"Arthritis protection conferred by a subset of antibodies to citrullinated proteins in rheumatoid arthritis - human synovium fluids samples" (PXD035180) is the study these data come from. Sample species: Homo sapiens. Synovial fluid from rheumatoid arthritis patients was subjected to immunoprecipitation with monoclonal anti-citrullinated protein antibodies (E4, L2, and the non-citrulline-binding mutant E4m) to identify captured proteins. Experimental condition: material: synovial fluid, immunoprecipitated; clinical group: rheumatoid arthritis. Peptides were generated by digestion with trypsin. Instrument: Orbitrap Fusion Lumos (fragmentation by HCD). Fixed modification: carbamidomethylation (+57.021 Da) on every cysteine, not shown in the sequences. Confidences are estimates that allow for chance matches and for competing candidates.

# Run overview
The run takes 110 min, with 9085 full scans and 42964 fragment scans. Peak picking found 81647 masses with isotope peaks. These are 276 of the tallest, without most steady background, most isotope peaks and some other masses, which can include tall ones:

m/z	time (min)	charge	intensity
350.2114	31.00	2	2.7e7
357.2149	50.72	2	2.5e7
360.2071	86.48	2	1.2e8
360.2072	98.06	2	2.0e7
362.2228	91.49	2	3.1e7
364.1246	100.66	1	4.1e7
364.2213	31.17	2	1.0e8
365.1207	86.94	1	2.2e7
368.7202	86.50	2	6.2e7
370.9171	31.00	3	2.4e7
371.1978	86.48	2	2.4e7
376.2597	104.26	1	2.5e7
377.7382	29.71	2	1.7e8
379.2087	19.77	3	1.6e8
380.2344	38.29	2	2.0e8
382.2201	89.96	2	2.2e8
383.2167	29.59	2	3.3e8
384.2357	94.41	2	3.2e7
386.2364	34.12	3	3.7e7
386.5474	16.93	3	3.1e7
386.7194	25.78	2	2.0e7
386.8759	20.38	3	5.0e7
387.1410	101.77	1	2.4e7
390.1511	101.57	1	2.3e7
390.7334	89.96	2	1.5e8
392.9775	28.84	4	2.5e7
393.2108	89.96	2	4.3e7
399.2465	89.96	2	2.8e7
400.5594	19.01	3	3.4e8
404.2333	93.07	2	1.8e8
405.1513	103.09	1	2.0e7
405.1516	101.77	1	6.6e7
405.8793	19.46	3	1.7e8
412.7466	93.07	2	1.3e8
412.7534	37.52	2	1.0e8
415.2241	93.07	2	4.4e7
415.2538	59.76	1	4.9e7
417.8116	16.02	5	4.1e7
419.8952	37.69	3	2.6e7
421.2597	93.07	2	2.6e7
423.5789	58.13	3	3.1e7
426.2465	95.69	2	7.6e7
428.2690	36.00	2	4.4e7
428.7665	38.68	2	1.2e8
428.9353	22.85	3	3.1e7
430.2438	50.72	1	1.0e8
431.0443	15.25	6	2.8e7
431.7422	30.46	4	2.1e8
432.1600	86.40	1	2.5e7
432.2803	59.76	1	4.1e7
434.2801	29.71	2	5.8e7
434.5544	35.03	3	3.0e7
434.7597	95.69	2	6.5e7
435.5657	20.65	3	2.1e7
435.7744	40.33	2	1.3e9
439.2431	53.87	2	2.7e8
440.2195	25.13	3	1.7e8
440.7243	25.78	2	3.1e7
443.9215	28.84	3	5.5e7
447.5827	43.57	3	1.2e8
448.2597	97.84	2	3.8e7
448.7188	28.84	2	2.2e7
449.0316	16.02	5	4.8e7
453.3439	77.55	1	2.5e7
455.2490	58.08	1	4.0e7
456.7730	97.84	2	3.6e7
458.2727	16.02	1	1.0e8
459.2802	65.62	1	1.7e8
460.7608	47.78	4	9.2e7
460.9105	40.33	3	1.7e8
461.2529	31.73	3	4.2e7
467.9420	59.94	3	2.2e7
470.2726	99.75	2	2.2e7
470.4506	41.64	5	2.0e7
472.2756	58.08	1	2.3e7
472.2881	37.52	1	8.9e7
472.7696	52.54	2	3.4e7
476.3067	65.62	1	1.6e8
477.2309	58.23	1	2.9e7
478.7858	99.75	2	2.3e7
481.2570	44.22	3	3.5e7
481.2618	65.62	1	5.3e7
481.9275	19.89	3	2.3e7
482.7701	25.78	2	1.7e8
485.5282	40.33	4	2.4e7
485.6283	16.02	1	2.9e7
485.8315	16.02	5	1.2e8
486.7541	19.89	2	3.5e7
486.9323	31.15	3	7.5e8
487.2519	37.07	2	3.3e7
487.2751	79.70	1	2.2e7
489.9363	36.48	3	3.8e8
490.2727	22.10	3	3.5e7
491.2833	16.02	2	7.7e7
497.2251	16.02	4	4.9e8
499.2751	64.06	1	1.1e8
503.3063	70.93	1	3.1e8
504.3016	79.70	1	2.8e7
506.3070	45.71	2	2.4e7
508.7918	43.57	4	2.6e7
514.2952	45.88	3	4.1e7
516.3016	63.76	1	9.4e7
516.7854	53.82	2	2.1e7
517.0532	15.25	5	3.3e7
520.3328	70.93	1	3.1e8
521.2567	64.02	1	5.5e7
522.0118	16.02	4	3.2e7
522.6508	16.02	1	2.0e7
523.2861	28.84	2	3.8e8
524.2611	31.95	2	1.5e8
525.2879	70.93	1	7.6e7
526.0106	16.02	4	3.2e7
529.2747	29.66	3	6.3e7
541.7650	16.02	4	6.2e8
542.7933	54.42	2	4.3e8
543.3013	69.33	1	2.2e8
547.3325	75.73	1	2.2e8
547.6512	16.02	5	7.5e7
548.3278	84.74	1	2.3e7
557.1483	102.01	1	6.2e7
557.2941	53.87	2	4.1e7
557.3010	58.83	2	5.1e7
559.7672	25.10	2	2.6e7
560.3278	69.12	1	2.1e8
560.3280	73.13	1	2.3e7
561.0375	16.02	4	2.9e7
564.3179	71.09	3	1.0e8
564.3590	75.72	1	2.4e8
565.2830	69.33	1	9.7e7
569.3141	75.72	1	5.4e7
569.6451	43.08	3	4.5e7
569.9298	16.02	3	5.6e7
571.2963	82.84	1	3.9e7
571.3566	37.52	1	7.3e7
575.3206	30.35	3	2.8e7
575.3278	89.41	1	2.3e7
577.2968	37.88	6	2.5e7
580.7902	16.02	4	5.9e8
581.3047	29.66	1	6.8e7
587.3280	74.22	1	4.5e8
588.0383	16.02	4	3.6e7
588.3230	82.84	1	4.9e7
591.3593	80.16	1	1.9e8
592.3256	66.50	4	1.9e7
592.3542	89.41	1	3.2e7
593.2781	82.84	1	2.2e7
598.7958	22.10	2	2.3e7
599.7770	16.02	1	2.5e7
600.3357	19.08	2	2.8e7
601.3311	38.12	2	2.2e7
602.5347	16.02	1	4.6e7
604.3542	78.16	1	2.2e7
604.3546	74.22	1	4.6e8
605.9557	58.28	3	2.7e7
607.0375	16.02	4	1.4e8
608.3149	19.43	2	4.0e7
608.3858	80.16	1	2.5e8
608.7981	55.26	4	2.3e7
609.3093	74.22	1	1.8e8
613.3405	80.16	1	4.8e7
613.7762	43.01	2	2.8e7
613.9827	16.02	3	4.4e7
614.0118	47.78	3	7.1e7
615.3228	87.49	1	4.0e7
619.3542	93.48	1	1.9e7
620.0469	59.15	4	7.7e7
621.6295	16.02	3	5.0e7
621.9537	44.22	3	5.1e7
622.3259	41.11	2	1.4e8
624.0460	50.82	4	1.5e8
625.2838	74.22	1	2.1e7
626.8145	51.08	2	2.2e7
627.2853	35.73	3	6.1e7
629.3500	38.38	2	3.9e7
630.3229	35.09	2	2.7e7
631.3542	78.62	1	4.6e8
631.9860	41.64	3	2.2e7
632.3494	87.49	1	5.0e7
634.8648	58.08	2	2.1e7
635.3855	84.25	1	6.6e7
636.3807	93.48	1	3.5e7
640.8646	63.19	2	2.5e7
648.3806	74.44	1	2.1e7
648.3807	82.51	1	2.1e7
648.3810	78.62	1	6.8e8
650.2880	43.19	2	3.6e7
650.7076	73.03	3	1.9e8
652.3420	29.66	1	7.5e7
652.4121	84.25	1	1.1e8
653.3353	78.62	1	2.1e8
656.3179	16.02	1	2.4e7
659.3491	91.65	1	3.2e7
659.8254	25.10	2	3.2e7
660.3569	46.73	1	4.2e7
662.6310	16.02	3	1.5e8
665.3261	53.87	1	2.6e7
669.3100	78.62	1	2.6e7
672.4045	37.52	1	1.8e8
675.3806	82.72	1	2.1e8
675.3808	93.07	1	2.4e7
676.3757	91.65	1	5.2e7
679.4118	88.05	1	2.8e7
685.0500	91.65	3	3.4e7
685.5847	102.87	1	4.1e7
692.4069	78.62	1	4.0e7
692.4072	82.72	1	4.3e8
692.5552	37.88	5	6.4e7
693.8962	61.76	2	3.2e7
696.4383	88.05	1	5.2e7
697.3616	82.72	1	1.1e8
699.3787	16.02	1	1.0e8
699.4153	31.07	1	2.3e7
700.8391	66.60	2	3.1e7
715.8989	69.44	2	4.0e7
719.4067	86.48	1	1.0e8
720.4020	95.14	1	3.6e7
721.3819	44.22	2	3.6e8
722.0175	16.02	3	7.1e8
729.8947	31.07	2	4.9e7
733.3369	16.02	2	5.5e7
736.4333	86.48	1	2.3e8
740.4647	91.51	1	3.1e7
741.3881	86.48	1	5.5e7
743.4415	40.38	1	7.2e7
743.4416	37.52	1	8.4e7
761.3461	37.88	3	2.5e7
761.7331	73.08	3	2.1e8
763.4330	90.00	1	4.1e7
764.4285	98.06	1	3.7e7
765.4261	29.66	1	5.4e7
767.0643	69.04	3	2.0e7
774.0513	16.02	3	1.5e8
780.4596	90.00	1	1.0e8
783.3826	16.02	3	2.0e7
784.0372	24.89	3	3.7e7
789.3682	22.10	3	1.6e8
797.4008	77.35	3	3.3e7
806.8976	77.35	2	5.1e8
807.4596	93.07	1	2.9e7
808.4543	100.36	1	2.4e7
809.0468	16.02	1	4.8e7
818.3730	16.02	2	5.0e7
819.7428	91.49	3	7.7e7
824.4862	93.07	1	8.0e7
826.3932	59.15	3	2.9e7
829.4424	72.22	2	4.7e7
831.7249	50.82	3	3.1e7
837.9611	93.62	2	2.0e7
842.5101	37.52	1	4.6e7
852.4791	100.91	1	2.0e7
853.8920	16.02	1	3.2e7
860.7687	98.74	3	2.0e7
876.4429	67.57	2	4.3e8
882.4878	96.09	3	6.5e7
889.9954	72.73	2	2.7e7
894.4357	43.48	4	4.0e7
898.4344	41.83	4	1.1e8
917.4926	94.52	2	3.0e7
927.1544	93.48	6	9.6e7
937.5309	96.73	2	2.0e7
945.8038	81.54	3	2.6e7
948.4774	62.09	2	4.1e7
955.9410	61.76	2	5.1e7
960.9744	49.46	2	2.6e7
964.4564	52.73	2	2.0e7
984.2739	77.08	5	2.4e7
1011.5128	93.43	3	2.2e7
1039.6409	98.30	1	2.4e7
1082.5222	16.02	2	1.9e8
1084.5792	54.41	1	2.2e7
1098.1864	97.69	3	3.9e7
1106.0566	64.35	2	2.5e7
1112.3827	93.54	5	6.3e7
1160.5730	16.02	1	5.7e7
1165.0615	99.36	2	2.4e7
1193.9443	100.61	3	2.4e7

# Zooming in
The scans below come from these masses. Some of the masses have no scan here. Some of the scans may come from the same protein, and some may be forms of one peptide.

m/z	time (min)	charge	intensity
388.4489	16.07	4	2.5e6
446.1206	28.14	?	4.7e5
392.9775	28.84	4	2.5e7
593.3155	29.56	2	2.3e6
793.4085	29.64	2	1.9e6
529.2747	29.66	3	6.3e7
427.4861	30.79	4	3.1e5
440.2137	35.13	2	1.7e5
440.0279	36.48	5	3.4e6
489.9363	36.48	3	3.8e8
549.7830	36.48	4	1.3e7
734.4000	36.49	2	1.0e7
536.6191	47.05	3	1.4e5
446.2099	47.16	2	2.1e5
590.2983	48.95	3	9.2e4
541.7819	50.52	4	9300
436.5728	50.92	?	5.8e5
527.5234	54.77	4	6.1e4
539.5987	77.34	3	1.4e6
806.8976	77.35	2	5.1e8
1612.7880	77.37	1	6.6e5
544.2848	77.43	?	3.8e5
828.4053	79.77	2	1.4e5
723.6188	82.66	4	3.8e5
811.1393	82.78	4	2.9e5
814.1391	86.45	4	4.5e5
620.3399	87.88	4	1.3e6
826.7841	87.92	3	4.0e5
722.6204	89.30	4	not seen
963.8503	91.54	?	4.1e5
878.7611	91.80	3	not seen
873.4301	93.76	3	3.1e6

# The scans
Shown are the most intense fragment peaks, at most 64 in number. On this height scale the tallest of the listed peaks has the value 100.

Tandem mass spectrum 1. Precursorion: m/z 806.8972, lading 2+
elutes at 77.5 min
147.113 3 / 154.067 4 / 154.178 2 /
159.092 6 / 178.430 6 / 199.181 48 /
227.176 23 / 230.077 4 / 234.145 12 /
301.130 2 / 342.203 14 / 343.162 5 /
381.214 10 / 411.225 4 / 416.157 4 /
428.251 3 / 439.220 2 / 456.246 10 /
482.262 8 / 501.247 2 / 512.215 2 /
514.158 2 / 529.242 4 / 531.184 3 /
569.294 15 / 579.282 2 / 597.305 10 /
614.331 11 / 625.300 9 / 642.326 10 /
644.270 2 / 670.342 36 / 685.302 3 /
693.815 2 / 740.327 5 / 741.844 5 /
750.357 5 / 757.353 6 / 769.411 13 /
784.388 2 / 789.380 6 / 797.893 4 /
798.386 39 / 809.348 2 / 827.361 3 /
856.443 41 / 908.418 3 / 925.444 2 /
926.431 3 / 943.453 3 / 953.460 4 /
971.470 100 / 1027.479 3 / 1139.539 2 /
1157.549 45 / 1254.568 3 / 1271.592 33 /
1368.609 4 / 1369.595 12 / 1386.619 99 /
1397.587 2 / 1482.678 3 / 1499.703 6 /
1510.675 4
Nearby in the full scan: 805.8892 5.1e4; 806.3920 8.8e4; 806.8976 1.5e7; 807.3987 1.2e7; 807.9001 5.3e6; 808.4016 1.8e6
Fragment annotation: 147.113 -> y1 +K | 234.145 -> y2 +S | 381.214 -> y3 +F | 482.262 -> y4 +T | 569.294 -> y5 +S | 670.342 -> y6 +T | 769.411 -> y7 +V | 856.443 -> y8 +S | 971.470 -> y9 +D | 1157.549 -> y10 +W | 579.282 -> y10++ | 1271.592 -> y11 +N | 1386.619 -> y12 +D | 693.815 -> y12++ | 1499.703 -> y13 +L | 750.357 -> y13++ | 227.176 -> b2 +LL | 342.203 -> b3 +D | 456.246 -> b4 +N | 642.326 -> b5 +W | 757.353 -> b6 +D | 943.453 -> b8 +SV | 953.460 -> y9-H2O | 1139.539 -> y10-H2O | 1254.568 -> y11-NH3 | 1368.609 -> y12-H2O | 1369.595 -> y12-NH3 | 685.302 -> y12-NH3++ | 1482.678 -> y13-NH3 | 741.844 -> y13-NH3++ | 439.220 -> b4-NH3 | 625.300 -> b5-NH3 | 740.327 -> b6-NH3 | 827.361 -> b7-NH3 | 925.444 -> b8-H2O | 926.431 -> b8-NH3 | 1027.479 -> b9-NH3 | 199.181 -> a2 | 428.251 -> a4 | 614.331 -> a5 | 797.893 -> precursor-H2O++ | 798.386 -> precursor-NH3++ | 230.077 -> int DN | 301.130 -> int NW | 343.162 -> int LDN | 416.157 -> int DNW | 529.242 -> int LDNW | 531.184 -> int DNWD | 159.092 -> immonium W
Rank 1: LLDNWDSVTSTFSK (0.99)

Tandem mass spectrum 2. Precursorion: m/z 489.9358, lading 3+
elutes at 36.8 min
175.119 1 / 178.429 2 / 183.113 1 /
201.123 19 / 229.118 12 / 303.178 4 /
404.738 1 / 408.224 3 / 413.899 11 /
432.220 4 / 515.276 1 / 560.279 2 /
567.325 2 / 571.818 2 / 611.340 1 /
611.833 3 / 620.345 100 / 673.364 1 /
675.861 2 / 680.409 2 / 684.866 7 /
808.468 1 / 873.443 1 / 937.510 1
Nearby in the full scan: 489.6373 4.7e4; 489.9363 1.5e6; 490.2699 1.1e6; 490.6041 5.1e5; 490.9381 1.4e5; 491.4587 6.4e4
Fragment annotation: 175.119 -> y1 +R | 303.178 -> y3 +GA | 432.220 -> y4 +E | 560.279 -> y5 +Q | 673.364 -> y6 +L | 873.443 -> y8 +AE | 515.276 -> y9++ +R | 571.818 -> y10++ +L | 620.345 -> y11++ +P | 413.899 -> y11+++ | 684.866 -> y12++ +E | 229.118 -> b2 +VE | 611.340 -> y11-H2O++ | 675.861 -> y12-H2O++ | 201.123 -> a2 | 567.325 -> int PLRAE | 680.409 -> int PLRAEL
Rank 1: VEPLRAELQEGAR (0.99)

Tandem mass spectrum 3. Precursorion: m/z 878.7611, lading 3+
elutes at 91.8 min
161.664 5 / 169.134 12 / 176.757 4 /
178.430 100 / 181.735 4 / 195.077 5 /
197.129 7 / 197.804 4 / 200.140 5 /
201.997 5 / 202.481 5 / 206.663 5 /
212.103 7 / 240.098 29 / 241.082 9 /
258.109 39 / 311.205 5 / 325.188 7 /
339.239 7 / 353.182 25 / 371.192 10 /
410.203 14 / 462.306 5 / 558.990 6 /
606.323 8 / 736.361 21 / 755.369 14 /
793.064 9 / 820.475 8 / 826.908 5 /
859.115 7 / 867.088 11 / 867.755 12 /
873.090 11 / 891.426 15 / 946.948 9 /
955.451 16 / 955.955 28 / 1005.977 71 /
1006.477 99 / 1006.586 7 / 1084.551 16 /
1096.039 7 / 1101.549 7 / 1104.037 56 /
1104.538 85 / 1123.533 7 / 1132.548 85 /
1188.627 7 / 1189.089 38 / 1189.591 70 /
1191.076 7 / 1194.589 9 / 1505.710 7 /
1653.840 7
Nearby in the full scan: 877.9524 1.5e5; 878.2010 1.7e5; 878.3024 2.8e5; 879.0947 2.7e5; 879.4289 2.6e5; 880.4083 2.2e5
Fragment annotation: 1188.627 -> y10 | 826.908 -> y13++ +FW[+15.9949]D | 891.426 -> y14++ +E | 955.451 -> y15++ +Q | 1005.977 -> y16++ +T | 1104.037 -> y18++ +PV | 1132.548 -> y19++ +G | 755.369 -> y19+++ | 1189.089 -> y20++ +L | 793.064 -> y20+++ | 258.109 -> b2 +EQ | 371.192 -> b3 +L | 1123.533 -> y19-H2O++ | 240.098 -> b2-H2O | 241.082 -> b2-NH3 | 353.182 -> b3-H2O | 410.203 -> b4-H2O | 606.323 -> b6-H2O | 873.090 -> precursor-NH3+++ | 169.134 -> int PV-CO | 197.129 -> int PV | 955.955 -> y15++ M+1 | 1006.477 -> y16++ M+1 | 1104.538 -> y18++ M+1 | 1189.591 -> y20++ M+1
Rank 1: EQLGPVTQEFW[+15.9949]DNLEKETEGLR (0.35)

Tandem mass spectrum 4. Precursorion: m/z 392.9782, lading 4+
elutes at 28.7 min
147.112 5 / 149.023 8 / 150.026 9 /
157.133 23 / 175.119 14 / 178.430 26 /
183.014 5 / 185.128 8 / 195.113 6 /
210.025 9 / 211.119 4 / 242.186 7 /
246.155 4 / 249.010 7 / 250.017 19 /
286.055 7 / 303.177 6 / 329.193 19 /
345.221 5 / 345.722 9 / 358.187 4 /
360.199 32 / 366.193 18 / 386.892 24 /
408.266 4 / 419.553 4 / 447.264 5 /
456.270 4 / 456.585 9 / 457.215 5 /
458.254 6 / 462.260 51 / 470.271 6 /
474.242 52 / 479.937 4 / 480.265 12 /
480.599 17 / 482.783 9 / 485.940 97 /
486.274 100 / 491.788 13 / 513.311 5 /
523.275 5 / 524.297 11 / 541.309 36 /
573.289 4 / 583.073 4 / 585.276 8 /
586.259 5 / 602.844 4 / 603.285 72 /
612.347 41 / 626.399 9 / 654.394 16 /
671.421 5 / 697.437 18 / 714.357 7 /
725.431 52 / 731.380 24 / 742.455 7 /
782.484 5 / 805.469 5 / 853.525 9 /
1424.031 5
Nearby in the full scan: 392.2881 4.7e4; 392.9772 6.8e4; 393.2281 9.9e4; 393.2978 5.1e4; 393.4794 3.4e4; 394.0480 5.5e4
Fragment annotation: 175.119 -> y1 +R | 246.155 -> y2 +A | 303.177 -> y3 +G | 360.199 -> y4 +G | 474.242 -> y5 +N | 603.285 -> y6 +E | 731.380 -> y7 +K | 366.193 -> y7++ | 458.254 -> y9++ +AL | 462.260 -> y13+++ | 485.940 -> y14+++ +A | 185.128 -> b2 +LA | 654.394 -> b6 | 725.431 -> b7 +A | 457.215 -> y5-NH3 | 585.276 -> y6-H2O | 586.259 -> y6-NH3 | 714.357 -> y7-NH3 | 157.133 -> a2 | 626.399 -> a6 | 697.437 -> a7 | 242.186 -> int LK | 470.271 -> int ARLE | 486.274 -> y14+++ M+1
Rank 1: LAARLEALKENGGAR (0.98)

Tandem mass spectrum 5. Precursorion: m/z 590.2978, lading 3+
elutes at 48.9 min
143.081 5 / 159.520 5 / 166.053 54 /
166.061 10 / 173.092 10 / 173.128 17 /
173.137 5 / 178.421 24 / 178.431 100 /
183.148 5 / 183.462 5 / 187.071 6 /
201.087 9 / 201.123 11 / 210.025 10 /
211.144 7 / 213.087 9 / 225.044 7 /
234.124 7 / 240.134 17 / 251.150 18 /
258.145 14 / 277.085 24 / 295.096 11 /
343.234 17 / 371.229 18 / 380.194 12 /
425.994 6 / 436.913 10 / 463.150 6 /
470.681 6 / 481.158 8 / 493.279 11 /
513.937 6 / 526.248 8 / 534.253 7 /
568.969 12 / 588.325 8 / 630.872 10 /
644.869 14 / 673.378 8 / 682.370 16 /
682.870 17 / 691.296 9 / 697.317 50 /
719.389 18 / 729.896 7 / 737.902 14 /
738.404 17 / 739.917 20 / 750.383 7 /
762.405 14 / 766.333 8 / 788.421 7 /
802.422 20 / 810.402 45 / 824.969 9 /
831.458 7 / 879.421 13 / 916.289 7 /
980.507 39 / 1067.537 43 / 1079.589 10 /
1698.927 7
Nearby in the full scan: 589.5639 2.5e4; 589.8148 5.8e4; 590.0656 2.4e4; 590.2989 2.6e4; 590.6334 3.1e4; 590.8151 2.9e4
Fragment annotation: 166.053 -> y1 +M[+15.9949] | 295.096 -> y2 +E | 481.158 -> y4 +GE | 691.296 -> y6 +PL | 251.150 -> b2 +LH | 380.194 -> b3 +E | 493.279 -> b4 +L | 750.383 -> b6 +QE | 588.325 -> b10++ | 644.869 -> b11++ +L | 673.378 -> b12++ +G | 737.902 -> b13++ +E | 802.422 -> b14++ +E | 277.085 -> y2-H2O | 463.150 -> y4-H2O | 568.969 -> precursor-CH4SO+++ | 371.229 -> int EKL | 526.248 -> int PLGEE | 738.404 -> b13++ M+1
Rank 1: LHELQEKLSPLGEEM[+15.9949] (0.99)

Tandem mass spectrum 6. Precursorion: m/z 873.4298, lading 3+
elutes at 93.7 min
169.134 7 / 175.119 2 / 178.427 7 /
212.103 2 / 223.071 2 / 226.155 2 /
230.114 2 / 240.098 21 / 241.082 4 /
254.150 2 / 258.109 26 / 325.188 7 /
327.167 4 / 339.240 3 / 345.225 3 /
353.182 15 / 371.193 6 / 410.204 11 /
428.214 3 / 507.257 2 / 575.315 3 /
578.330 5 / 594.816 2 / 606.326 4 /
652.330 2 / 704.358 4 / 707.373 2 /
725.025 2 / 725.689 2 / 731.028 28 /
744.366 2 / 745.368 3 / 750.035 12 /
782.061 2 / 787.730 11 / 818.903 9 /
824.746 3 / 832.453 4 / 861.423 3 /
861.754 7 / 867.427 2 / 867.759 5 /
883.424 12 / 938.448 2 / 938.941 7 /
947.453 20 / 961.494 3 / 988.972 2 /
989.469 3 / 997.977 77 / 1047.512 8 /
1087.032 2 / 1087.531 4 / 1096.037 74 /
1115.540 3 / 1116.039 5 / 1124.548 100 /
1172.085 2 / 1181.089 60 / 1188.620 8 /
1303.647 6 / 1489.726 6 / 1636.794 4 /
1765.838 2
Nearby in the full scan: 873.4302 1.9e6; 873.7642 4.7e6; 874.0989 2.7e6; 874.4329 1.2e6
Fragment annotation: 175.119 -> y1 +R | 345.225 -> y3 +GL | 575.315 -> y5 +TE | 704.358 -> y6 +E | 832.453 -> y7 +K | 961.494 -> y8 +E | 1188.620 -> y10 +NL | 594.816 -> y10++ | 1303.647 -> y11 +D | 652.330 -> y11++ | 1489.726 -> y12 +W | 745.368 -> y12++ | 1636.794 -> y13 +F | 818.903 -> y13++ | 1765.838 -> y14 +E | 883.424 -> y14++ | 947.453 -> y15++ +Q | 997.977 -> y16++ +T | 1047.512 -> y17++ +V | 1096.037 -> y18++ +P | 1124.548 -> y19++ +G | 750.035 -> y19+++ | 1181.089 -> y20++ +L | 787.730 -> y20+++ | 258.109 -> b2 +EQ | 371.193 -> b3 +L | 428.214 -> b4 +G | 938.448 -> y15-H2O++ | 938.941 -> y15-NH3++ | 988.972 -> y16-H2O++ | 989.469 -> y16-NH3++ | 1087.032 -> y18-H2O++ | 1087.531 -> y18-NH3++ | 1115.540 -> y19-H2O++ | 1116.039 -> y19-NH3++ | 1172.085 -> y20-H2O++ | 240.098 -> b2-H2O | 241.082 -> b2-NH3 | 353.182 -> b3-H2O | 410.204 -> b4-H2O | 507.257 -> b5-H2O | 606.326 -> b6-H2O | 707.373 -> b7-H2O | 230.114 -> a2 | 867.427 -> precursor-H2O+++ | 867.759 -> precursor-NH3+++ | 254.150 -> int GPV
Rank 1: EQLGPVTQEFWDNLEKETEGLR (0.99)

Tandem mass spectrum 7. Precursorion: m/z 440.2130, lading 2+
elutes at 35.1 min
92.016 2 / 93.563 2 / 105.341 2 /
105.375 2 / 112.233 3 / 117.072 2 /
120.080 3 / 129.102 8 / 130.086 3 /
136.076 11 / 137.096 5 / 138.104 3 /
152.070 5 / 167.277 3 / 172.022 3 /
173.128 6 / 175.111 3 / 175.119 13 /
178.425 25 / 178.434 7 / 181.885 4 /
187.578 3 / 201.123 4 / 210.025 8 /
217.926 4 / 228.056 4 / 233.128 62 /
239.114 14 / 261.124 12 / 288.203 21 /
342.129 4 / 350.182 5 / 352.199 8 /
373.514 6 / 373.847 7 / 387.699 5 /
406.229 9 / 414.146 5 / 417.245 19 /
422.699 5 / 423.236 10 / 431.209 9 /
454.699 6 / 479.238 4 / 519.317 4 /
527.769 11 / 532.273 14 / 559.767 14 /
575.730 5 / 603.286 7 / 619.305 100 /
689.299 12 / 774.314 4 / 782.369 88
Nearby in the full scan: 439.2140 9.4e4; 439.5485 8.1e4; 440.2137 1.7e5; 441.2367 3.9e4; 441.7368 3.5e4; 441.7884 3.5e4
Fragment annotation: 175.119 -> y1 +R | 288.203 -> y2 +L | 417.245 -> y3 +E | 532.273 -> y4 +D | 619.305 -> y5 +S | 782.369 -> y6 +Y | 261.124 -> b2 +PY | 233.128 -> a2 | 431.209 -> precursor-H2O++ | 136.076 -> immonium Y
Rank 1: PYSDELR (0.99)

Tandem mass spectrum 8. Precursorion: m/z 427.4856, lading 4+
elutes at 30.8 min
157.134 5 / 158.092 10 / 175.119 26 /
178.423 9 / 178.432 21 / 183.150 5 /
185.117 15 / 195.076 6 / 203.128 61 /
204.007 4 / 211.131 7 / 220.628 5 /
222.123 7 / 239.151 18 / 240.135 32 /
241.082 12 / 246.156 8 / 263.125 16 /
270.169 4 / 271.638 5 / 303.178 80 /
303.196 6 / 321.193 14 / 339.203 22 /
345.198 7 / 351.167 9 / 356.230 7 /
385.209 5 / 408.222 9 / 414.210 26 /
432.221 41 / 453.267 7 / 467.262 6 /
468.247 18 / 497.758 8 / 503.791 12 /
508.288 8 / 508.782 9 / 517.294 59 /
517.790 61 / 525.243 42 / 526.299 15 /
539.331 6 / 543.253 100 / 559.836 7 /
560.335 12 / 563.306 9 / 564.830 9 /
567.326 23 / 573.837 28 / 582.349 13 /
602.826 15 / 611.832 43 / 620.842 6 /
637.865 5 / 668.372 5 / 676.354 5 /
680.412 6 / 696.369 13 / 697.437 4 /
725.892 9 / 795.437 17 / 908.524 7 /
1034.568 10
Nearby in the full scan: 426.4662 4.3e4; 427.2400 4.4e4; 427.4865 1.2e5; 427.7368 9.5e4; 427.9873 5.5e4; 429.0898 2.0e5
Relative to scan 2, the neutral mass is about 239.13 Da heavier. The peaks in common include scan 2's y1, y3 and y4. Moved by the same mass: scan 2's b2 to 468.247 (b4 here).
Fragment annotation: 175.119 -> y1 +R | 246.156 -> y2 +A | 303.178 -> y3 +G | 432.221 -> y4 +E | 240.135 -> b2 +[-17.0265]-QK | 339.203 -> b3 +V | 468.247 -> b4 +E | 453.267 -> b8++ | 1034.568 -> b9 +E | 517.790 -> b9++ | 158.092 -> y1-NH3 | 414.210 -> y4-H2O | 543.253 -> y5-NH3 | 271.638 -> y5-H2O++ | 563.306 -> y10-NH3++ | 611.832 -> y11-NH3++ | 676.354 -> y12-NH3++ | 725.892 -> y13-NH3++ | 222.123 -> b2-H2O | 321.193 -> b3-H2O | 508.782 -> b9-H2O++ | 567.326 -> int PLRAE | 680.412 -> int PLRAEL
Rank 1: [-17.0265]-QKVEPLRAELQEGAR (0.99)

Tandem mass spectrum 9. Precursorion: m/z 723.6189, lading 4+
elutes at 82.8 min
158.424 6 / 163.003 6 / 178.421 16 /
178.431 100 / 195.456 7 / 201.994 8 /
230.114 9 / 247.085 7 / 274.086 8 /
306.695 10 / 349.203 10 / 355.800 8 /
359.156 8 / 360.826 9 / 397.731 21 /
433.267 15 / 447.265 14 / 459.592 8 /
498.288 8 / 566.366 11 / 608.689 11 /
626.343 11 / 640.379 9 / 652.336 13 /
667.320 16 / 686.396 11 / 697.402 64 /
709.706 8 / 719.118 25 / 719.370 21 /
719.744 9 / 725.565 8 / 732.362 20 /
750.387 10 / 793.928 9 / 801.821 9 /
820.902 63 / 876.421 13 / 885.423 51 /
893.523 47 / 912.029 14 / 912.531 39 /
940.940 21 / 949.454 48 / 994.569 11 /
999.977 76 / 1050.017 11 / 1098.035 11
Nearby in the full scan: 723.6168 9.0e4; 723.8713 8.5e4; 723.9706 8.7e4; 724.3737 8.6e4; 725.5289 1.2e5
Fragment annotation: 652.336 -> y11++ | 820.902 -> y13++ +FW[+3.9949] | 885.423 -> y14++ +E | 949.454 -> y15++ +Q | 999.977 -> y16++ +T | 1098.035 -> y18++ +PV | 732.362 -> y18+++ | 640.379 -> b5 | 697.402 -> b6 +G | 349.203 -> b6++ | 397.731 -> b7++ +P | 893.523 -> b8 +V | 447.265 -> b8++ | 994.569 -> b9 +T | 626.343 -> b11++ +QE | 876.421 -> y14-H2O++ | 940.940 -> y15-NH3++ | 719.118 -> precursor-H2O++++ | 719.370 -> precursor-NH3++++ | 230.114 -> int TQ | 359.156 -> int TQE
Rank 1: LREQLGPVTQEFW[+3.9949]DNLEKETEGLR (0.35)

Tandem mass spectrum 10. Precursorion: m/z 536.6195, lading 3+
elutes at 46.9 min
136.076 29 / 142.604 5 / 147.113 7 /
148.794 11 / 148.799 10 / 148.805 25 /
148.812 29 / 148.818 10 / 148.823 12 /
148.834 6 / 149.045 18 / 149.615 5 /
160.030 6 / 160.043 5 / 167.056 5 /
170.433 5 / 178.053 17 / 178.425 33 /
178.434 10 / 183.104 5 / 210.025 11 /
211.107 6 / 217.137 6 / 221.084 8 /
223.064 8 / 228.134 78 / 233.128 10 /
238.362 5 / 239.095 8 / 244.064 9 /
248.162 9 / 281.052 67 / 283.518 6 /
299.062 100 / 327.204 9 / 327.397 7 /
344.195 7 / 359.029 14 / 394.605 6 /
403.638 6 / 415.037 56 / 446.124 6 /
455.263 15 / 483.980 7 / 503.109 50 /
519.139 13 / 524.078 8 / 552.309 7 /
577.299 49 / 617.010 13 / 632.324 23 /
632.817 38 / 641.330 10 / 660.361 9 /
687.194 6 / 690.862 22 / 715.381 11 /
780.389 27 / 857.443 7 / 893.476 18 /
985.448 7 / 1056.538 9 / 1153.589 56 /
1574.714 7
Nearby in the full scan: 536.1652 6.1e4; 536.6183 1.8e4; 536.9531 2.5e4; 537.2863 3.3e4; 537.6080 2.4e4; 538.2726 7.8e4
Fragment annotation: 147.113 -> y1 +K | 780.389 -> y6 | 893.476 -> y7 +L | 1056.538 -> y8 +Y | 1153.589 -> y9 +P | 577.299 -> y9++ | 641.330 -> y10++ +Q | 690.862 -> y11++ +V | 228.134 -> b2 +[+27.9949]-AK | 327.204 -> b3 +V | 455.263 -> b4 +Q | 552.309 -> b5 +P | 715.381 -> b6 +Y | 632.324 -> y10-H2O++ | 632.817 -> y10-NH3++ | 211.107 -> b2-NH3 | 136.076 -> immonium Y
Rank 1: [+27.9949]-AKVQPYLDDFQKK (0.60); AK[+27.9949]VQPYLDDFQKK (0.30)
Positional isomers that this scan does not fully resolve.

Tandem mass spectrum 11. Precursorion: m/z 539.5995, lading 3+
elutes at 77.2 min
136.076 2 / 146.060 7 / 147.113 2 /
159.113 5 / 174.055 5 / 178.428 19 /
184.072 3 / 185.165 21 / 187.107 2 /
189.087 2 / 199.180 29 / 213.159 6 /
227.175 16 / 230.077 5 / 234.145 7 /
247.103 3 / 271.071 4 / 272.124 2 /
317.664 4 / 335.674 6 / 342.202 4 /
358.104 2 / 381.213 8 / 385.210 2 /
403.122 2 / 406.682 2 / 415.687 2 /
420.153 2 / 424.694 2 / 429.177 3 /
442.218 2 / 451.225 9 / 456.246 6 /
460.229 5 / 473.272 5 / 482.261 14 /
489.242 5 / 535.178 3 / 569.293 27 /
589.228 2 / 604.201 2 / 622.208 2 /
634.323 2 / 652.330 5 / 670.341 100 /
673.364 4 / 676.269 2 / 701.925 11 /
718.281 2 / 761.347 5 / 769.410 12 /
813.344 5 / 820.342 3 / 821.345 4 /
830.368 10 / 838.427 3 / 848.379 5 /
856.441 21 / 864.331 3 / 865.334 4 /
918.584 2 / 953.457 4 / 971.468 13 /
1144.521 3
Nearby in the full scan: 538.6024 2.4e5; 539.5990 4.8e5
Compared with scan 1, the neutral mass is about 4.00 Da heavier. Shared peaks include scan 1's y2, y3, y4, y5, y6, y7, y8 and y9. Moved by the same mass: scan 1's b6 to 761.347.
Fragment annotation: 147.113 -> y1 +K | 234.145 -> y2 +S | 381.213 -> y3 +F | 482.261 -> y4 +T | 569.293 -> y5 +S | 670.341 -> y6 +T | 335.674 -> y6++ | 769.410 -> y7 +V | 385.210 -> y7++ | 856.441 -> y8 +S | 971.468 -> y9 +D | 227.175 -> b2 +LL | 342.202 -> b3 +D | 456.246 -> b4 +N | 761.347 -> b6 +W[+3.9949]D | 848.379 -> b7 +S | 652.330 -> y6-H2O | 838.427 -> y8-H2O | 953.457 -> y9-H2O | 1144.521 -> y10-NH3 | 830.368 -> b7-H2O | 199.180 -> a2 | 159.113 -> int SV-CO | 187.107 -> int SV | 189.087 -> int TS | 230.077 -> int DN | 420.153 -> int DNW[+3.9949] | 535.178 -> int DNW[+3.9949]D
Rank 1: LLDNW[+3.9949]DSVTSTFSK (0.90)

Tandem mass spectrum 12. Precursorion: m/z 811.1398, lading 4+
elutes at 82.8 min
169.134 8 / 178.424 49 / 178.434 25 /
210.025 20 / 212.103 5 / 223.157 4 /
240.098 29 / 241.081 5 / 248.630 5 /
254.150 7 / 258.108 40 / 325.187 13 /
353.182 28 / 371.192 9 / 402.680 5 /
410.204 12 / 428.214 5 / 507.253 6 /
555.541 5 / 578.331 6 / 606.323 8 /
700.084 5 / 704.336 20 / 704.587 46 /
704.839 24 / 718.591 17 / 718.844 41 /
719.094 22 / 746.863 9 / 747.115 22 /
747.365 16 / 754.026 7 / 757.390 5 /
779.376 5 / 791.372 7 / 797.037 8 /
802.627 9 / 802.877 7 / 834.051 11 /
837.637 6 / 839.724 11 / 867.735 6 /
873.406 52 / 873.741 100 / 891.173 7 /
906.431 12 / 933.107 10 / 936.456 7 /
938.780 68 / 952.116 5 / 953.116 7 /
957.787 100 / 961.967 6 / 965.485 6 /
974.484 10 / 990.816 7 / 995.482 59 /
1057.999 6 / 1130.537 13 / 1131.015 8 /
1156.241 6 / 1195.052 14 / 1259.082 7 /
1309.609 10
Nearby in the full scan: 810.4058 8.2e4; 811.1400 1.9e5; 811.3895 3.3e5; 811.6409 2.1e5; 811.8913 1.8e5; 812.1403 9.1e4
Fragment annotation: 961.967 -> y16++ | 1130.537 -> y18++ +FW[+3.9949] | 754.026 -> y18+++ | 1195.052 -> y19++ +E | 797.037 -> y19+++ | 1259.082 -> y20++ +Q | 839.724 -> y20+++ | 1309.609 -> y21++ +T | 873.406 -> y21+++ | 906.431 -> y22+++ +V | 938.780 -> y23+++ +P | 957.787 -> y24+++ +G | 718.591 -> y24++++ | 995.482 -> y25+++ +L | 746.863 -> y25++++ | 258.108 -> b2 +EQ | 371.192 -> b3 +L | 428.214 -> b4 +G | 240.098 -> b2-H2O | 241.081 -> b2-NH3 | 353.182 -> b3-H2O | 410.204 -> b4-H2O | 507.253 -> b5-H2O | 606.323 -> b6-H2O | 1131.015 -> b19-NH3++ | 254.150 -> int GPV | 718.844 -> y24++++ M+1 | 719.094 -> y24++++ M+2 | 747.115 -> y25++++ M+1 | 747.365 -> y25++++ M+2 | 873.741 -> y21+++ M+1
Rank 1: EQLGPVTQEFW[+3.9949]DNLEKETEGLRQEM[+15.9949]SK (0.25)

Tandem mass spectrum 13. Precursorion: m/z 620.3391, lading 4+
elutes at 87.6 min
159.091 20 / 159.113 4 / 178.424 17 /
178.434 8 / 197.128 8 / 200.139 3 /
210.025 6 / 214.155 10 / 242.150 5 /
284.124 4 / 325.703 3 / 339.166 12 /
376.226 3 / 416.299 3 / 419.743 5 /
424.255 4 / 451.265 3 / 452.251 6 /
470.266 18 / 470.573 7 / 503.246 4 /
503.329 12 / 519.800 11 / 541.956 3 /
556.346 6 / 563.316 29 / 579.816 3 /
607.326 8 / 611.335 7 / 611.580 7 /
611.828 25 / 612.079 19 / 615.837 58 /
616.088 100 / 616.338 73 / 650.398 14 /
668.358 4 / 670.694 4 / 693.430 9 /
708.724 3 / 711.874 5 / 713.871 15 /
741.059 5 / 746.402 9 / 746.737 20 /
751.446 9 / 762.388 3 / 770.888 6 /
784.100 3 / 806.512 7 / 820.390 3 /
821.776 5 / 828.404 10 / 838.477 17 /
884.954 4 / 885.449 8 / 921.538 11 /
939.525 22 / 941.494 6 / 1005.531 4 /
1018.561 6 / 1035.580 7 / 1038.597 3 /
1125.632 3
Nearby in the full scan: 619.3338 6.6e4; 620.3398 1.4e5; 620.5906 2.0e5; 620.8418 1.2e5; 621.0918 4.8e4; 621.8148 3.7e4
Fragment annotation: 416.299 -> y3 +KLR | 503.329 -> y4 +S | 650.398 -> y5 +F | 325.703 -> y5++ | 751.446 -> y6 +T | 376.226 -> y6++ | 838.477 -> y7 +S | 419.743 -> y7++ | 939.525 -> y8 +T | 470.266 -> y8++ | 1038.597 -> y9 +V | 519.800 -> y9++ | 1125.632 -> y10 +S | 563.316 -> y10++ | 713.871 -> y12++ +WD | 770.888 -> y13++ +N | 828.404 -> y14++ +D | 884.954 -> y15++ +L | 941.494 -> y16++ +L | 1005.531 -> y17++ +K | 670.694 -> y17+++ | 746.402 -> y19+++ +NL | 784.100 -> y20+++ +L | 242.150 -> b2 +QL | 200.139 -> y3-NH3++ | 611.828 -> y11-H2O++ | 339.166 -> b3-NH3 | 451.265 -> b4-H2O | 452.251 -> b4-NH3 | 693.430 -> b6-NH3 | 806.512 -> b7-NH3 | 921.538 -> b8-NH3 | 1035.580 -> b9-NH3 | 611.335 -> b10-NH3++ | 668.358 -> b11-H2O++ | 711.874 -> b12-H2O++ | 214.155 -> a2 | 615.837 -> precursor-H2O++++ | 616.088 -> precursor-NH3++++ | 159.091 -> immonium W | 616.338 -> precursor-NH3++++ M+1 | 746.737 -> y19+++ M+1 | 885.449 -> y15++ M+1
Rank 1: QLNLKLLDNWDSVTSTFSKLR (0.99)

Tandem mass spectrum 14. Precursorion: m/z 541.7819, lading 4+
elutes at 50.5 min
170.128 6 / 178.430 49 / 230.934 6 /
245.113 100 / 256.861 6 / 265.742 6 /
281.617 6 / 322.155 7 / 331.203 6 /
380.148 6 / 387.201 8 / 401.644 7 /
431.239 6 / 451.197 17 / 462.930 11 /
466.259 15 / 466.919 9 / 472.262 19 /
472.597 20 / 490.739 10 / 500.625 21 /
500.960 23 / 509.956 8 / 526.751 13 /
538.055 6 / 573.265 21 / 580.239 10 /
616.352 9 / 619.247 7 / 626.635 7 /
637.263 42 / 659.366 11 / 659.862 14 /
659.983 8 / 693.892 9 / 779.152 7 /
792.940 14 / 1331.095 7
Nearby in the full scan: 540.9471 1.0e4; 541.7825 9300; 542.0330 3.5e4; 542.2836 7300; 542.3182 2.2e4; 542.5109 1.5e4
Fragment annotation: 322.155 -> y2 +M[+15.9949]R | 451.197 -> y3 +E | 580.239 -> y4 +E | 637.263 -> y5 +G | 659.366 -> b11++ | 472.262 -> b12+++ +P | 509.956 -> b13+++ +L | 792.940 -> b14++ +G | 387.201 -> y3-CH4SO | 281.617 -> y4-H2O++ | 573.265 -> y5-CH4SO | 619.247 -> y5-H2O | 472.597 -> b12+++ M+1 | 659.862 -> b11++ M+1
Rank 1: [-17.0265]-QKLHELQEKLSPLGEEM[+15.9949]R (0.90)

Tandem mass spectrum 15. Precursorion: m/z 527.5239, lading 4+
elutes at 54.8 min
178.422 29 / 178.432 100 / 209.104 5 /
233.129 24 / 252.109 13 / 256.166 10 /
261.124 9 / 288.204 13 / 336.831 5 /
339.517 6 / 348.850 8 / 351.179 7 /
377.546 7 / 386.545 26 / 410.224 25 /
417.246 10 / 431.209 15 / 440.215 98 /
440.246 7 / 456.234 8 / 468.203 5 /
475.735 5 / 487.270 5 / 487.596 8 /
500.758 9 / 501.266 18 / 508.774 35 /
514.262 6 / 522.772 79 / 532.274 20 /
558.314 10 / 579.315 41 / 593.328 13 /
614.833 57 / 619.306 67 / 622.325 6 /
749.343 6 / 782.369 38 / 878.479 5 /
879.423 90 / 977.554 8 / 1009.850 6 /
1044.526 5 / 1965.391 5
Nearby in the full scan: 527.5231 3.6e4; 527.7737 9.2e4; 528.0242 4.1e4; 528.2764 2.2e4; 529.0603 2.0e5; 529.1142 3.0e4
Against scan 7, the neutral mass is about 1227.66 Da heavier. Shared peaks include scan 7's y2, y3, y4, y5 and y6.
Fragment annotation: 288.204 -> y2 +LR | 417.246 -> y3 +E | 532.274 -> y4 +D | 619.306 -> y5 +S | 782.369 -> y6 +Y | 879.423 -> y7 +P | 440.215 -> y7++ | 475.735 -> y8++ +A | 252.109 -> b2 +[+43.0058]-AH | 351.179 -> b3 +V | 522.772 -> b9++ | 348.850 -> b9+++ | 579.315 -> b10++ +L | 386.545 -> b10+++ | 614.833 -> b11++ +A | 410.224 -> b11+++ | 514.262 -> y4-H2O | 431.209 -> y7-H2O++ | 233.129 -> int PY-CO | 261.124 -> int PY
Rank 1: [+43.0058]-AHVDALRTHLAPYSDELR (0.80)

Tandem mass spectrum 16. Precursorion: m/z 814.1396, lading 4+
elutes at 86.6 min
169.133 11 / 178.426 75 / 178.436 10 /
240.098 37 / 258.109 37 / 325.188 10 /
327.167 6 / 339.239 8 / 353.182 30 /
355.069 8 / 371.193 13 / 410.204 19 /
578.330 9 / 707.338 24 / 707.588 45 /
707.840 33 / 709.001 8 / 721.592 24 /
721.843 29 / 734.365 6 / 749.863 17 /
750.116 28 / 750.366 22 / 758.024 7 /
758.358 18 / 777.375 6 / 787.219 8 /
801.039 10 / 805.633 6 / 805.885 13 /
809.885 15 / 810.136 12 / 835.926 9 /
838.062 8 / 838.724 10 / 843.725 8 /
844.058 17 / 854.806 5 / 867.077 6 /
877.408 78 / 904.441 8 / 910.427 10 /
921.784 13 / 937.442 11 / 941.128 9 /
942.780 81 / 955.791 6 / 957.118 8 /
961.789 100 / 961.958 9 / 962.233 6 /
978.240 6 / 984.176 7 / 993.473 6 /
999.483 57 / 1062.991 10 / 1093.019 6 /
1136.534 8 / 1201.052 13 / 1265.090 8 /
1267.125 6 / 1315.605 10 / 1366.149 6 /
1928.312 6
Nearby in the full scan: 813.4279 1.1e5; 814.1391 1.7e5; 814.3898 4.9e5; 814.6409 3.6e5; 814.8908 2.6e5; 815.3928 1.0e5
Fragment annotation: 904.441 -> y15++ | 961.958 -> y16++ +D | 1062.991 -> y17++ +W[+15.9949] | 709.001 -> y17+++ | 1136.534 -> y18++ +F | 758.024 -> y18+++ | 1201.052 -> y19++ +E | 801.039 -> y19+++ | 1265.090 -> y20++ +Q | 843.725 -> y20+++ | 1315.605 -> y21++ +T | 877.408 -> y21+++ | 910.427 -> y22+++ +V | 942.780 -> y23+++ +P | 961.789 -> y24+++ +G | 721.592 -> y24++++ | 999.483 -> y25+++ +L | 749.863 -> y25++++ | 258.109 -> b2 +EQ | 371.193 -> b3 +L | 240.098 -> b2-H2O | 353.182 -> b3-H2O | 410.204 -> b4-H2O | 809.885 -> precursor-NH3++++ | 721.843 -> y24++++ M+1 | 750.116 -> y25++++ M+1 | 750.366 -> y25++++ M+2 | 758.358 -> y18+++ M+1 | 810.136 -> precursor-NH3++++ M+1 | 844.058 -> y20+++ M+1
Rank 1: EQLGPVTQEFW[+15.9949]DNLEKETEGLRQEM[+15.9949]SK (0.40)

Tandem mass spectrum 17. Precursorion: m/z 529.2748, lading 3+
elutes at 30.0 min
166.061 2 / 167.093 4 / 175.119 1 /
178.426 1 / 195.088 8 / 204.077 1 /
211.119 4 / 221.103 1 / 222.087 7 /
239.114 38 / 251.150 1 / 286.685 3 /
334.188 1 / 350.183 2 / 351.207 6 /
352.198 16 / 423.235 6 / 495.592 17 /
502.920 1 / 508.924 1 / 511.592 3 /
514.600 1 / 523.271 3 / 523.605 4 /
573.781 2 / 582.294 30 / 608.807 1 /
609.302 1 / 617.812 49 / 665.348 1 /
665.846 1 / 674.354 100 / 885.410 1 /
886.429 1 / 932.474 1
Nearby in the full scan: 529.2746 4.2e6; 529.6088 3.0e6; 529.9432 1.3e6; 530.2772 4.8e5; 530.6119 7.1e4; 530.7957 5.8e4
Fragment annotation: 175.119 -> y1 +R | 286.685 -> y4++ +LRQ | 351.207 -> y5++ +E | 582.294 -> y9++ | 617.812 -> y10++ +A | 674.354 -> y11++ +L | 495.592 -> y12+++ +H | 239.114 -> b2 +TH | 352.198 -> b3 +L | 423.235 -> b4 +A | 885.410 -> b8 | 573.781 -> y9-NH3++ | 608.807 -> y10-H2O++ | 609.302 -> y10-NH3++ | 665.846 -> y11-NH3++ | 221.103 -> b2-H2O | 334.188 -> b3-H2O | 211.119 -> a2 | 523.271 -> precursor-H2O+++ | 251.150 -> int HL | 523.605 -> precursor-H2O+++ M+1
Rank 1: THLAPYSDELRQR (0.99)

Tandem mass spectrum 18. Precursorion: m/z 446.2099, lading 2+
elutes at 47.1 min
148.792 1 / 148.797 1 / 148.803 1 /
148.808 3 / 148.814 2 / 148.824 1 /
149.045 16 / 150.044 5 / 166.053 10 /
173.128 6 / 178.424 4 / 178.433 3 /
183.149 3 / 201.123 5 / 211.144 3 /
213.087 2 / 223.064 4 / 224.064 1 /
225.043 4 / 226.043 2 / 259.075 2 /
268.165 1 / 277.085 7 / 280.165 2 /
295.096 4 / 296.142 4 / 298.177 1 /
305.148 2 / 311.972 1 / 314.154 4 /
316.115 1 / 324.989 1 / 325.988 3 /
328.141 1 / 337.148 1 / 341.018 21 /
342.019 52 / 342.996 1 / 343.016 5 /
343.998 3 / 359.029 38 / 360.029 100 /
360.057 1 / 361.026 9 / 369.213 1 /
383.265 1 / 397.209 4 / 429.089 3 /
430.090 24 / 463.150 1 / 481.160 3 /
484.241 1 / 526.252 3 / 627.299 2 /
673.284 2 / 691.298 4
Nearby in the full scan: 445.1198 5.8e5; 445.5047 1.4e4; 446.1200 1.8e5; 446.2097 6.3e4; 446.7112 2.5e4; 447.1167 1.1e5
Against scan 5, this peptide measures about 877.47 Da lighter. Recurring here: scan 5's y1, y2, y4 and y6.
Fragment annotation: 166.053 -> y1 +M[+15.9949] | 295.096 -> y2 +E | 481.160 -> y4 +GE | 691.298 -> y6 +PL | 201.123 -> b2 +LS | 298.177 -> b3 +P | 277.085 -> y2-H2O | 463.150 -> y4-H2O | 627.299 -> y6-CH4SO | 673.284 -> y6-H2O | 280.165 -> b3-H2O | 173.128 -> a2
Rank 1: LSPLGEEM[+15.9949] (0.80)

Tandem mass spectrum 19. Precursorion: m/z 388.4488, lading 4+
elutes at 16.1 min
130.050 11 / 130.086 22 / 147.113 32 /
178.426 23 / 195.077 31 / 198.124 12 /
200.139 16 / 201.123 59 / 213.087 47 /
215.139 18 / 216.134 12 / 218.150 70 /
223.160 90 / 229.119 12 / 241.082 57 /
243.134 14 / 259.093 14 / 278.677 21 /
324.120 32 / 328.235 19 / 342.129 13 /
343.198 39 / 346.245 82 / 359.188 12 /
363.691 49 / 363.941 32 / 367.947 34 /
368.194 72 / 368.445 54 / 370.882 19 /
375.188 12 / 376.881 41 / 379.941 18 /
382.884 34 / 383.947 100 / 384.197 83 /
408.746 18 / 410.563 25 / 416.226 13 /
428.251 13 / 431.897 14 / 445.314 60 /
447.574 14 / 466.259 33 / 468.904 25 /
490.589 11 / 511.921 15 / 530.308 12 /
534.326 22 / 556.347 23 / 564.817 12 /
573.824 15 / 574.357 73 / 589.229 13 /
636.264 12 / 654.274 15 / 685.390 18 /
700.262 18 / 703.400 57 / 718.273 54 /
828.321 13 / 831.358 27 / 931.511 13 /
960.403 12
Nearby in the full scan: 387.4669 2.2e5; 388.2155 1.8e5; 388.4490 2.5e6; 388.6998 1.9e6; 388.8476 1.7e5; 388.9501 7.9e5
Fragment annotation: 147.113 -> y1 +K | 218.150 -> y2 +A | 346.245 -> y3 +K | 445.314 -> y4 +V | 223.160 -> y4++ | 574.357 -> y5 +E | 703.400 -> y6 +E | 408.746 -> y7++ +L | 931.511 -> y8 +D | 466.259 -> y8++ | 530.308 -> y9++ +K | 573.824 -> y10++ +S | 382.884 -> y10+++ | 431.897 -> y11+++ +M[+15.9949] | 130.086 -> y1-NH3 | 200.139 -> y2-H2O | 201.123 -> y2-NH3 | 328.235 -> y3-H2O | 556.347 -> y5-H2O | 278.677 -> y5-H2O++ | 685.390 -> y6-H2O | 343.198 -> y6-H2O++ | 564.817 -> y10-H2O++ | 241.082 -> b2-NH3 | 718.273 -> b6-NH3 | 831.358 -> b7-NH3 | 960.403 -> b8-NH3 | 383.947 -> precursor-H2O++++ | 384.197 -> precursor-NH3++++ | 198.124 -> int SK-H2O | 215.139 -> int LE-CO | 216.134 -> int SK | 229.119 -> int DL | 243.134 -> int LE | 259.093 -> int EE | 428.251 -> int EVKA
Rank 1: QEM[+15.9949]SKDLEEVKAK (0.99)

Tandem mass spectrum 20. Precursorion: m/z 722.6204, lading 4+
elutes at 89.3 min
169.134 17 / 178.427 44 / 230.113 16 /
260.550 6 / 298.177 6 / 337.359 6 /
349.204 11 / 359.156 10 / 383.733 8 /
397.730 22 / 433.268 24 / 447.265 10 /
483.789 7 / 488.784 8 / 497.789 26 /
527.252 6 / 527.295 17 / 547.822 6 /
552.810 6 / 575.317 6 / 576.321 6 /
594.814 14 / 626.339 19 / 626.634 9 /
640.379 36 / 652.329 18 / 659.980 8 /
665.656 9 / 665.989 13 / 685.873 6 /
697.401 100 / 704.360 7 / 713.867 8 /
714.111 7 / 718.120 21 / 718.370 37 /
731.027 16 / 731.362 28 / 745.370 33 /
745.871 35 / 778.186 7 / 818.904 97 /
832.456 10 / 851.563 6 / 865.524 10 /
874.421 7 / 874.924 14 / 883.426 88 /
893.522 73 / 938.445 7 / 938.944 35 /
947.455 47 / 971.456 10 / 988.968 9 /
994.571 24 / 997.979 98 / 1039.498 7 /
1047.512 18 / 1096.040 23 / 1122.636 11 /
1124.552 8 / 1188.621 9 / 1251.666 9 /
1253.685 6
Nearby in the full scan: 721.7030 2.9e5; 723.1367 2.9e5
Relative to scan 6, the neutral mass is about 269.18 Da heavier. Shared peaks include that scan's y12++, y13++, y14++, y15++, y16++, y17++, y18++ and y19++. Moved by the same mass: scan 6's b2 to 527.295 (b4 here), b3 to 640.379 (b5 here), b4 to 697.401 (b6 here).
Fragment annotation: 575.317 -> y5 | 704.360 -> y6 +E | 832.456 -> y7 +K | 1188.621 -> y10 +NLE | 594.814 -> y10++ | 652.329 -> y11++ +D | 745.370 -> y12++ +W | 818.904 -> y13++ +F | 883.426 -> y14++ +E | 947.455 -> y15++ +Q | 997.979 -> y16++ +T | 665.656 -> y16+++ | 1047.512 -> y17++ +V | 1096.040 -> y18++ +P | 731.027 -> y18+++ | 1124.552 -> y19++ +G | 527.295 -> b4 | 640.379 -> b5 +L | 697.401 -> b6 +G | 349.204 -> b6++ | 397.730 -> b7++ +P | 893.522 -> b8 +V | 447.265 -> b8++ | 994.571 -> b9 +T | 497.789 -> b9++ | 1122.636 -> b10 +Q | 1251.666 -> b11 +E | 626.339 -> b11++ | 874.421 -> y14-H2O++ | 938.445 -> y15-H2O++ | 938.944 -> y15-NH3++ | 988.968 -> y16-H2O++ | 488.784 -> b9-H2O++ | 552.810 -> b10-H2O++ | 865.524 -> a8 | 718.120 -> precursor-H2O++++ | 718.370 -> precursor-NH3++++ | 230.113 -> int TQ | 298.177 -> int PVT | 359.156 -> int TQE | 665.989 -> y16+++ M+1 | 731.362 -> y18+++ M+1 | 745.871 -> y12++ M+1
Rank 1: LREQLGPVTQEFWDNLEKETEGLR (0.99)

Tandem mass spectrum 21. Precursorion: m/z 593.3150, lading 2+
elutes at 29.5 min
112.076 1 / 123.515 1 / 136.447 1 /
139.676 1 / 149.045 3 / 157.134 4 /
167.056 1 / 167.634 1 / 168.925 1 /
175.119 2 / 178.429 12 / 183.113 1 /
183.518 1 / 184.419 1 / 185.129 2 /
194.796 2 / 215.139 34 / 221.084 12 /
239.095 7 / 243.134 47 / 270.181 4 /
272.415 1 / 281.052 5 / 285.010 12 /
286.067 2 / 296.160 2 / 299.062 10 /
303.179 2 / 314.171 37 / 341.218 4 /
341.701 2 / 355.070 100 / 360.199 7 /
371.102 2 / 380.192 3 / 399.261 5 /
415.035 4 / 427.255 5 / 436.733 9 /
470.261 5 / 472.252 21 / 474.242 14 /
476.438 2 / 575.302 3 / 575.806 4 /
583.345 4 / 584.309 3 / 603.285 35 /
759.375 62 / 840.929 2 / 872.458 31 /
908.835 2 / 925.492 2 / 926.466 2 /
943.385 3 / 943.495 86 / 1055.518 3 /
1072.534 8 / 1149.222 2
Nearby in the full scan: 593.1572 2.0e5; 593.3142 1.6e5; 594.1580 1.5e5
Compared with scan 4, this peptide measures about 383.27 Da lighter. Recurring here: that scan's y1, y3, y4, y5 and y6.
Fragment annotation: 175.119 -> y1 +R | 303.179 -> y3 +GA | 360.199 -> y4 +G | 474.242 -> y5 +N | 603.285 -> y6 +E | 759.375 -> y7 +K[+27.9949] | 380.192 -> y7++ | 872.458 -> y8 +L | 436.733 -> y8++ | 943.495 -> y9 +A | 472.252 -> y9++ | 1072.534 -> y10 +E | 243.134 -> b2 +LE | 314.171 -> b3 +A | 427.255 -> b4 +L | 583.345 -> b5 +K[+27.9949] | 925.492 -> y9-H2O | 926.466 -> y9-NH3 | 1055.518 -> y10-NH3 | 296.160 -> b3-H2O | 215.139 -> a2 | 399.261 -> a4 | 584.309 -> precursor-H2O++ | 157.134 -> int AL-CO | 185.129 -> int AL | 270.181 -> int LK[+27.9949] | 341.218 -> int ALK[+27.9949] | 470.261 -> int EALK[+27.9949]
Rank 1: LEALK[+27.9949]ENGGAR (0.90)

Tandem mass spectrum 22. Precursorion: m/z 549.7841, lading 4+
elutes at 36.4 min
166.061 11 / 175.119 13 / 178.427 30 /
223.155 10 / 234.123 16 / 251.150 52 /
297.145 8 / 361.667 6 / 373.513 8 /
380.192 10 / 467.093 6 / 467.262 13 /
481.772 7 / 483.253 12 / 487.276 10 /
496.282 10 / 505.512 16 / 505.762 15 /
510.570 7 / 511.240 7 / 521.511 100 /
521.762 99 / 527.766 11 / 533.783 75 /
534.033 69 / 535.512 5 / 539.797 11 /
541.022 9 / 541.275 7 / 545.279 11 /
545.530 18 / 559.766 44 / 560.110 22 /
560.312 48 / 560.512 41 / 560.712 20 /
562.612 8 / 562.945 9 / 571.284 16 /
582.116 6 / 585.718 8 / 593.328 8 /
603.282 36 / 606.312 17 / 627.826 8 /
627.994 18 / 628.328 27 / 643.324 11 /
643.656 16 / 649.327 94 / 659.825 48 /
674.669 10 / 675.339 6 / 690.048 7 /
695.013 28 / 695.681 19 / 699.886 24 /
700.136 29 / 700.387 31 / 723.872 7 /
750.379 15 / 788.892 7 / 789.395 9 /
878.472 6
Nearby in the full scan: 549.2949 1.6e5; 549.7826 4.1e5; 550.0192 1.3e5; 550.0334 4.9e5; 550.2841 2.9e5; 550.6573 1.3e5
Relative to scan 5, this peptide measures about 427.24 Da heavier. The peaks in common include scan 5's b2, b3 and b6.
Fragment annotation: 175.119 -> y1 +R | 297.145 -> y4++ +M[+15.9949]RD | 361.667 -> y5++ +E | 511.240 -> y8++ +LGE | 559.766 -> y9++ +P | 373.513 -> y9+++ | 603.282 -> y10++ +S | 659.825 -> y11++ +L | 723.872 -> y12++ +K | 606.312 -> y15+++ +LQE | 649.327 -> y16+++ +E | 695.013 -> y17+++ +H | 521.511 -> y17++++ | 251.150 -> b2 +LH | 380.192 -> b3 +E | 750.379 -> b6 +LQE | 878.472 -> b7 +K | 496.282 -> b8++ +L | 539.797 -> b9++ +S | 674.669 -> b17+++ | 527.766 -> y9-CH4SO++ | 571.284 -> y10-CH4SO++ | 627.826 -> y11-CH4SO++ | 487.276 -> b8-H2O++ | 223.155 -> a2 | 533.783 -> precursor-CH4SO++++ | 545.279 -> precursor-H2O++++ | 545.530 -> precursor-NH3++++ | 521.762 -> y17++++ M+1 | 534.033 -> precursor-CH4SO++++ M+1
Rank 1: LHELQEKLSPLGEEM[+15.9949]RDR (0.99)

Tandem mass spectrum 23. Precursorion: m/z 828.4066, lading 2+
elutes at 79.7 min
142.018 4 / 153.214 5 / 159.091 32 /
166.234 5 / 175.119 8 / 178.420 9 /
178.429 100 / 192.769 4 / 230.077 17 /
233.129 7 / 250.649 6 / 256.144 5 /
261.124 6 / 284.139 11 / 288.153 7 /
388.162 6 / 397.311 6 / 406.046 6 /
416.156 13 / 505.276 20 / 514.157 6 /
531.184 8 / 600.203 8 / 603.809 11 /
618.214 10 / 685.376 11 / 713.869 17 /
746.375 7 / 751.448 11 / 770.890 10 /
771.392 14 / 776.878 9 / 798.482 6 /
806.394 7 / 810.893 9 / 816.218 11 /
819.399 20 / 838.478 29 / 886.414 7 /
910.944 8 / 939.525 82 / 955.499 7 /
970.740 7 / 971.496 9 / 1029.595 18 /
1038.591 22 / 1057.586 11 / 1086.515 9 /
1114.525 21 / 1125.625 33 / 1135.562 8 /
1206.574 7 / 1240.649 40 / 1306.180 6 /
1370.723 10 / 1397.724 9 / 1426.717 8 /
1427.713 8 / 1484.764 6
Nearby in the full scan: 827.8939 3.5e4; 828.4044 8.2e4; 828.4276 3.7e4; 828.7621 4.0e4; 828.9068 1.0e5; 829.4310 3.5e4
Against scan 13, the neutral mass is about 822.53 Da lighter. The peaks in common include scan 13's y6, y7, y8, y9, y10, y12++ and y13++.
Fragment annotation: 175.119 -> y1 +R | 751.448 -> y6 | 838.478 -> y7 +S | 939.525 -> y8 +T | 1038.591 -> y9 +V | 1125.625 -> y10 +S | 1240.649 -> y11 +D | 713.869 -> y12++ +W | 770.890 -> y13++ +N | 230.077 -> b2 +DN | 416.156 -> b3 +W | 531.184 -> b4 +D | 618.214 -> b5 +S | 514.157 -> b4-NH3 | 600.203 -> b5-H2O | 388.162 -> a3 | 819.399 -> precursor-H2O++ | 288.153 -> int SVT | 159.091 -> immonium W | 771.392 -> y13++ M+1
Rank 1: DNWDSVTSTFSKLR (0.99)

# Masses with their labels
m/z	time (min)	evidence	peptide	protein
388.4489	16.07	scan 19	QEM[+15.9949]SKDLEEVKAK	APOA1
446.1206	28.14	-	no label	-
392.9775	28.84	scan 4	LAARLEALKENGGAR	APOA1
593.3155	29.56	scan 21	LEALK[+27.9949]ENGGAR	APOA1
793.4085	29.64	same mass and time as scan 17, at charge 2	THLAPYSDELRQR	APOA1
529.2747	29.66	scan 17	THLAPYSDELRQR	APOA1
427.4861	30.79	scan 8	[-17.0265]-QKVEPLRAELQEGAR	APOA1
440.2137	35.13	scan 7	PYSDELR	APOA1
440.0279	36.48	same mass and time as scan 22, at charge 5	LHELQEKLSPLGEEM[+15.9949]RDR	APOA1
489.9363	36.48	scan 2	VEPLRAELQEGAR	APOA1
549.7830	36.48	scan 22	LHELQEKLSPLGEEM[+15.9949]RDR	APOA1
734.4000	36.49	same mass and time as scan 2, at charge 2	VEPLRAELQEGAR	APOA1
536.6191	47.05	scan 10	[+27.9949]-AKVQPYLDDFQKK (site uncertain)	APOA1
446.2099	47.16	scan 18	LSPLGEEM[+15.9949] (uncertain)	APOA1, if the peptide is right
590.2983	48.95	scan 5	LHELQEKLSPLGEEM[+15.9949]	APOA1
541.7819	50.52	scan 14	[-17.0265]-QKLHELQEKLSPLGEEM[+15.9949]R	APOA1
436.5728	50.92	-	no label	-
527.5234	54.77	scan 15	[+43.0058]-AHVDALRTHLAPYSDELR (uncertain)	APOA1, if the peptide is right
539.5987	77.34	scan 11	LLDNW[+3.9949]DSVTSTFSK	APOA1
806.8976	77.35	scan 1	LLDNWDSVTSTFSK	APOA1
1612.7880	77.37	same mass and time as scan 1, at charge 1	LLDNWDSVTSTFSK	APOA1
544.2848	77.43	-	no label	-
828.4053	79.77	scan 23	DNWDSVTSTFSKLR	APOA1
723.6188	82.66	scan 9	LREQLGPVTQEFW[+3.9949]DNLEKETEGLR (only a guess)	APOA1, if the peptide is right
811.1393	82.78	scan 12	EQLGPVTQEFW[+3.9949]DNLEKETEGLRQEM[+15.9949]SK (only a guess)	APOA1, if the peptide is right
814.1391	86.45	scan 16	EQLGPVTQEFW[+15.9949]DNLEKETEGLRQEM[+15.9949]SK (only a guess)	APOA1, if the peptide is right
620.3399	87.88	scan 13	QLNLKLLDNWDSVTSTFSKLR	APOA1
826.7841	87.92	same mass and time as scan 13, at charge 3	QLNLKLLDNWDSVTSTFSKLR	APOA1
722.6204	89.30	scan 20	LREQLGPVTQEFWDNLEKETEGLR	APOA1
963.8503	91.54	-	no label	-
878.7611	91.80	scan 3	EQLGPVTQEFW[+15.9949]DNLEKETEGLR (only a guess)	APOA1, if the peptide is right
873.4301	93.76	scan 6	EQLGPVTQEFWDNLEKETEGLR	APOA1

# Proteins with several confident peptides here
- Scans 1, 2, 4, 5, 6, 7, 8, 10, 11, 13, 14, 17, 19, 20, 21, 22 and 23: 16 peptides of Apolipoprotein A-I (APOA1, P02647). These scans cover residues 65-131, 141-175 and 185-212 of its 267 residues. Scans 3, 9, 12, 15, 16 and 18 may belong here too.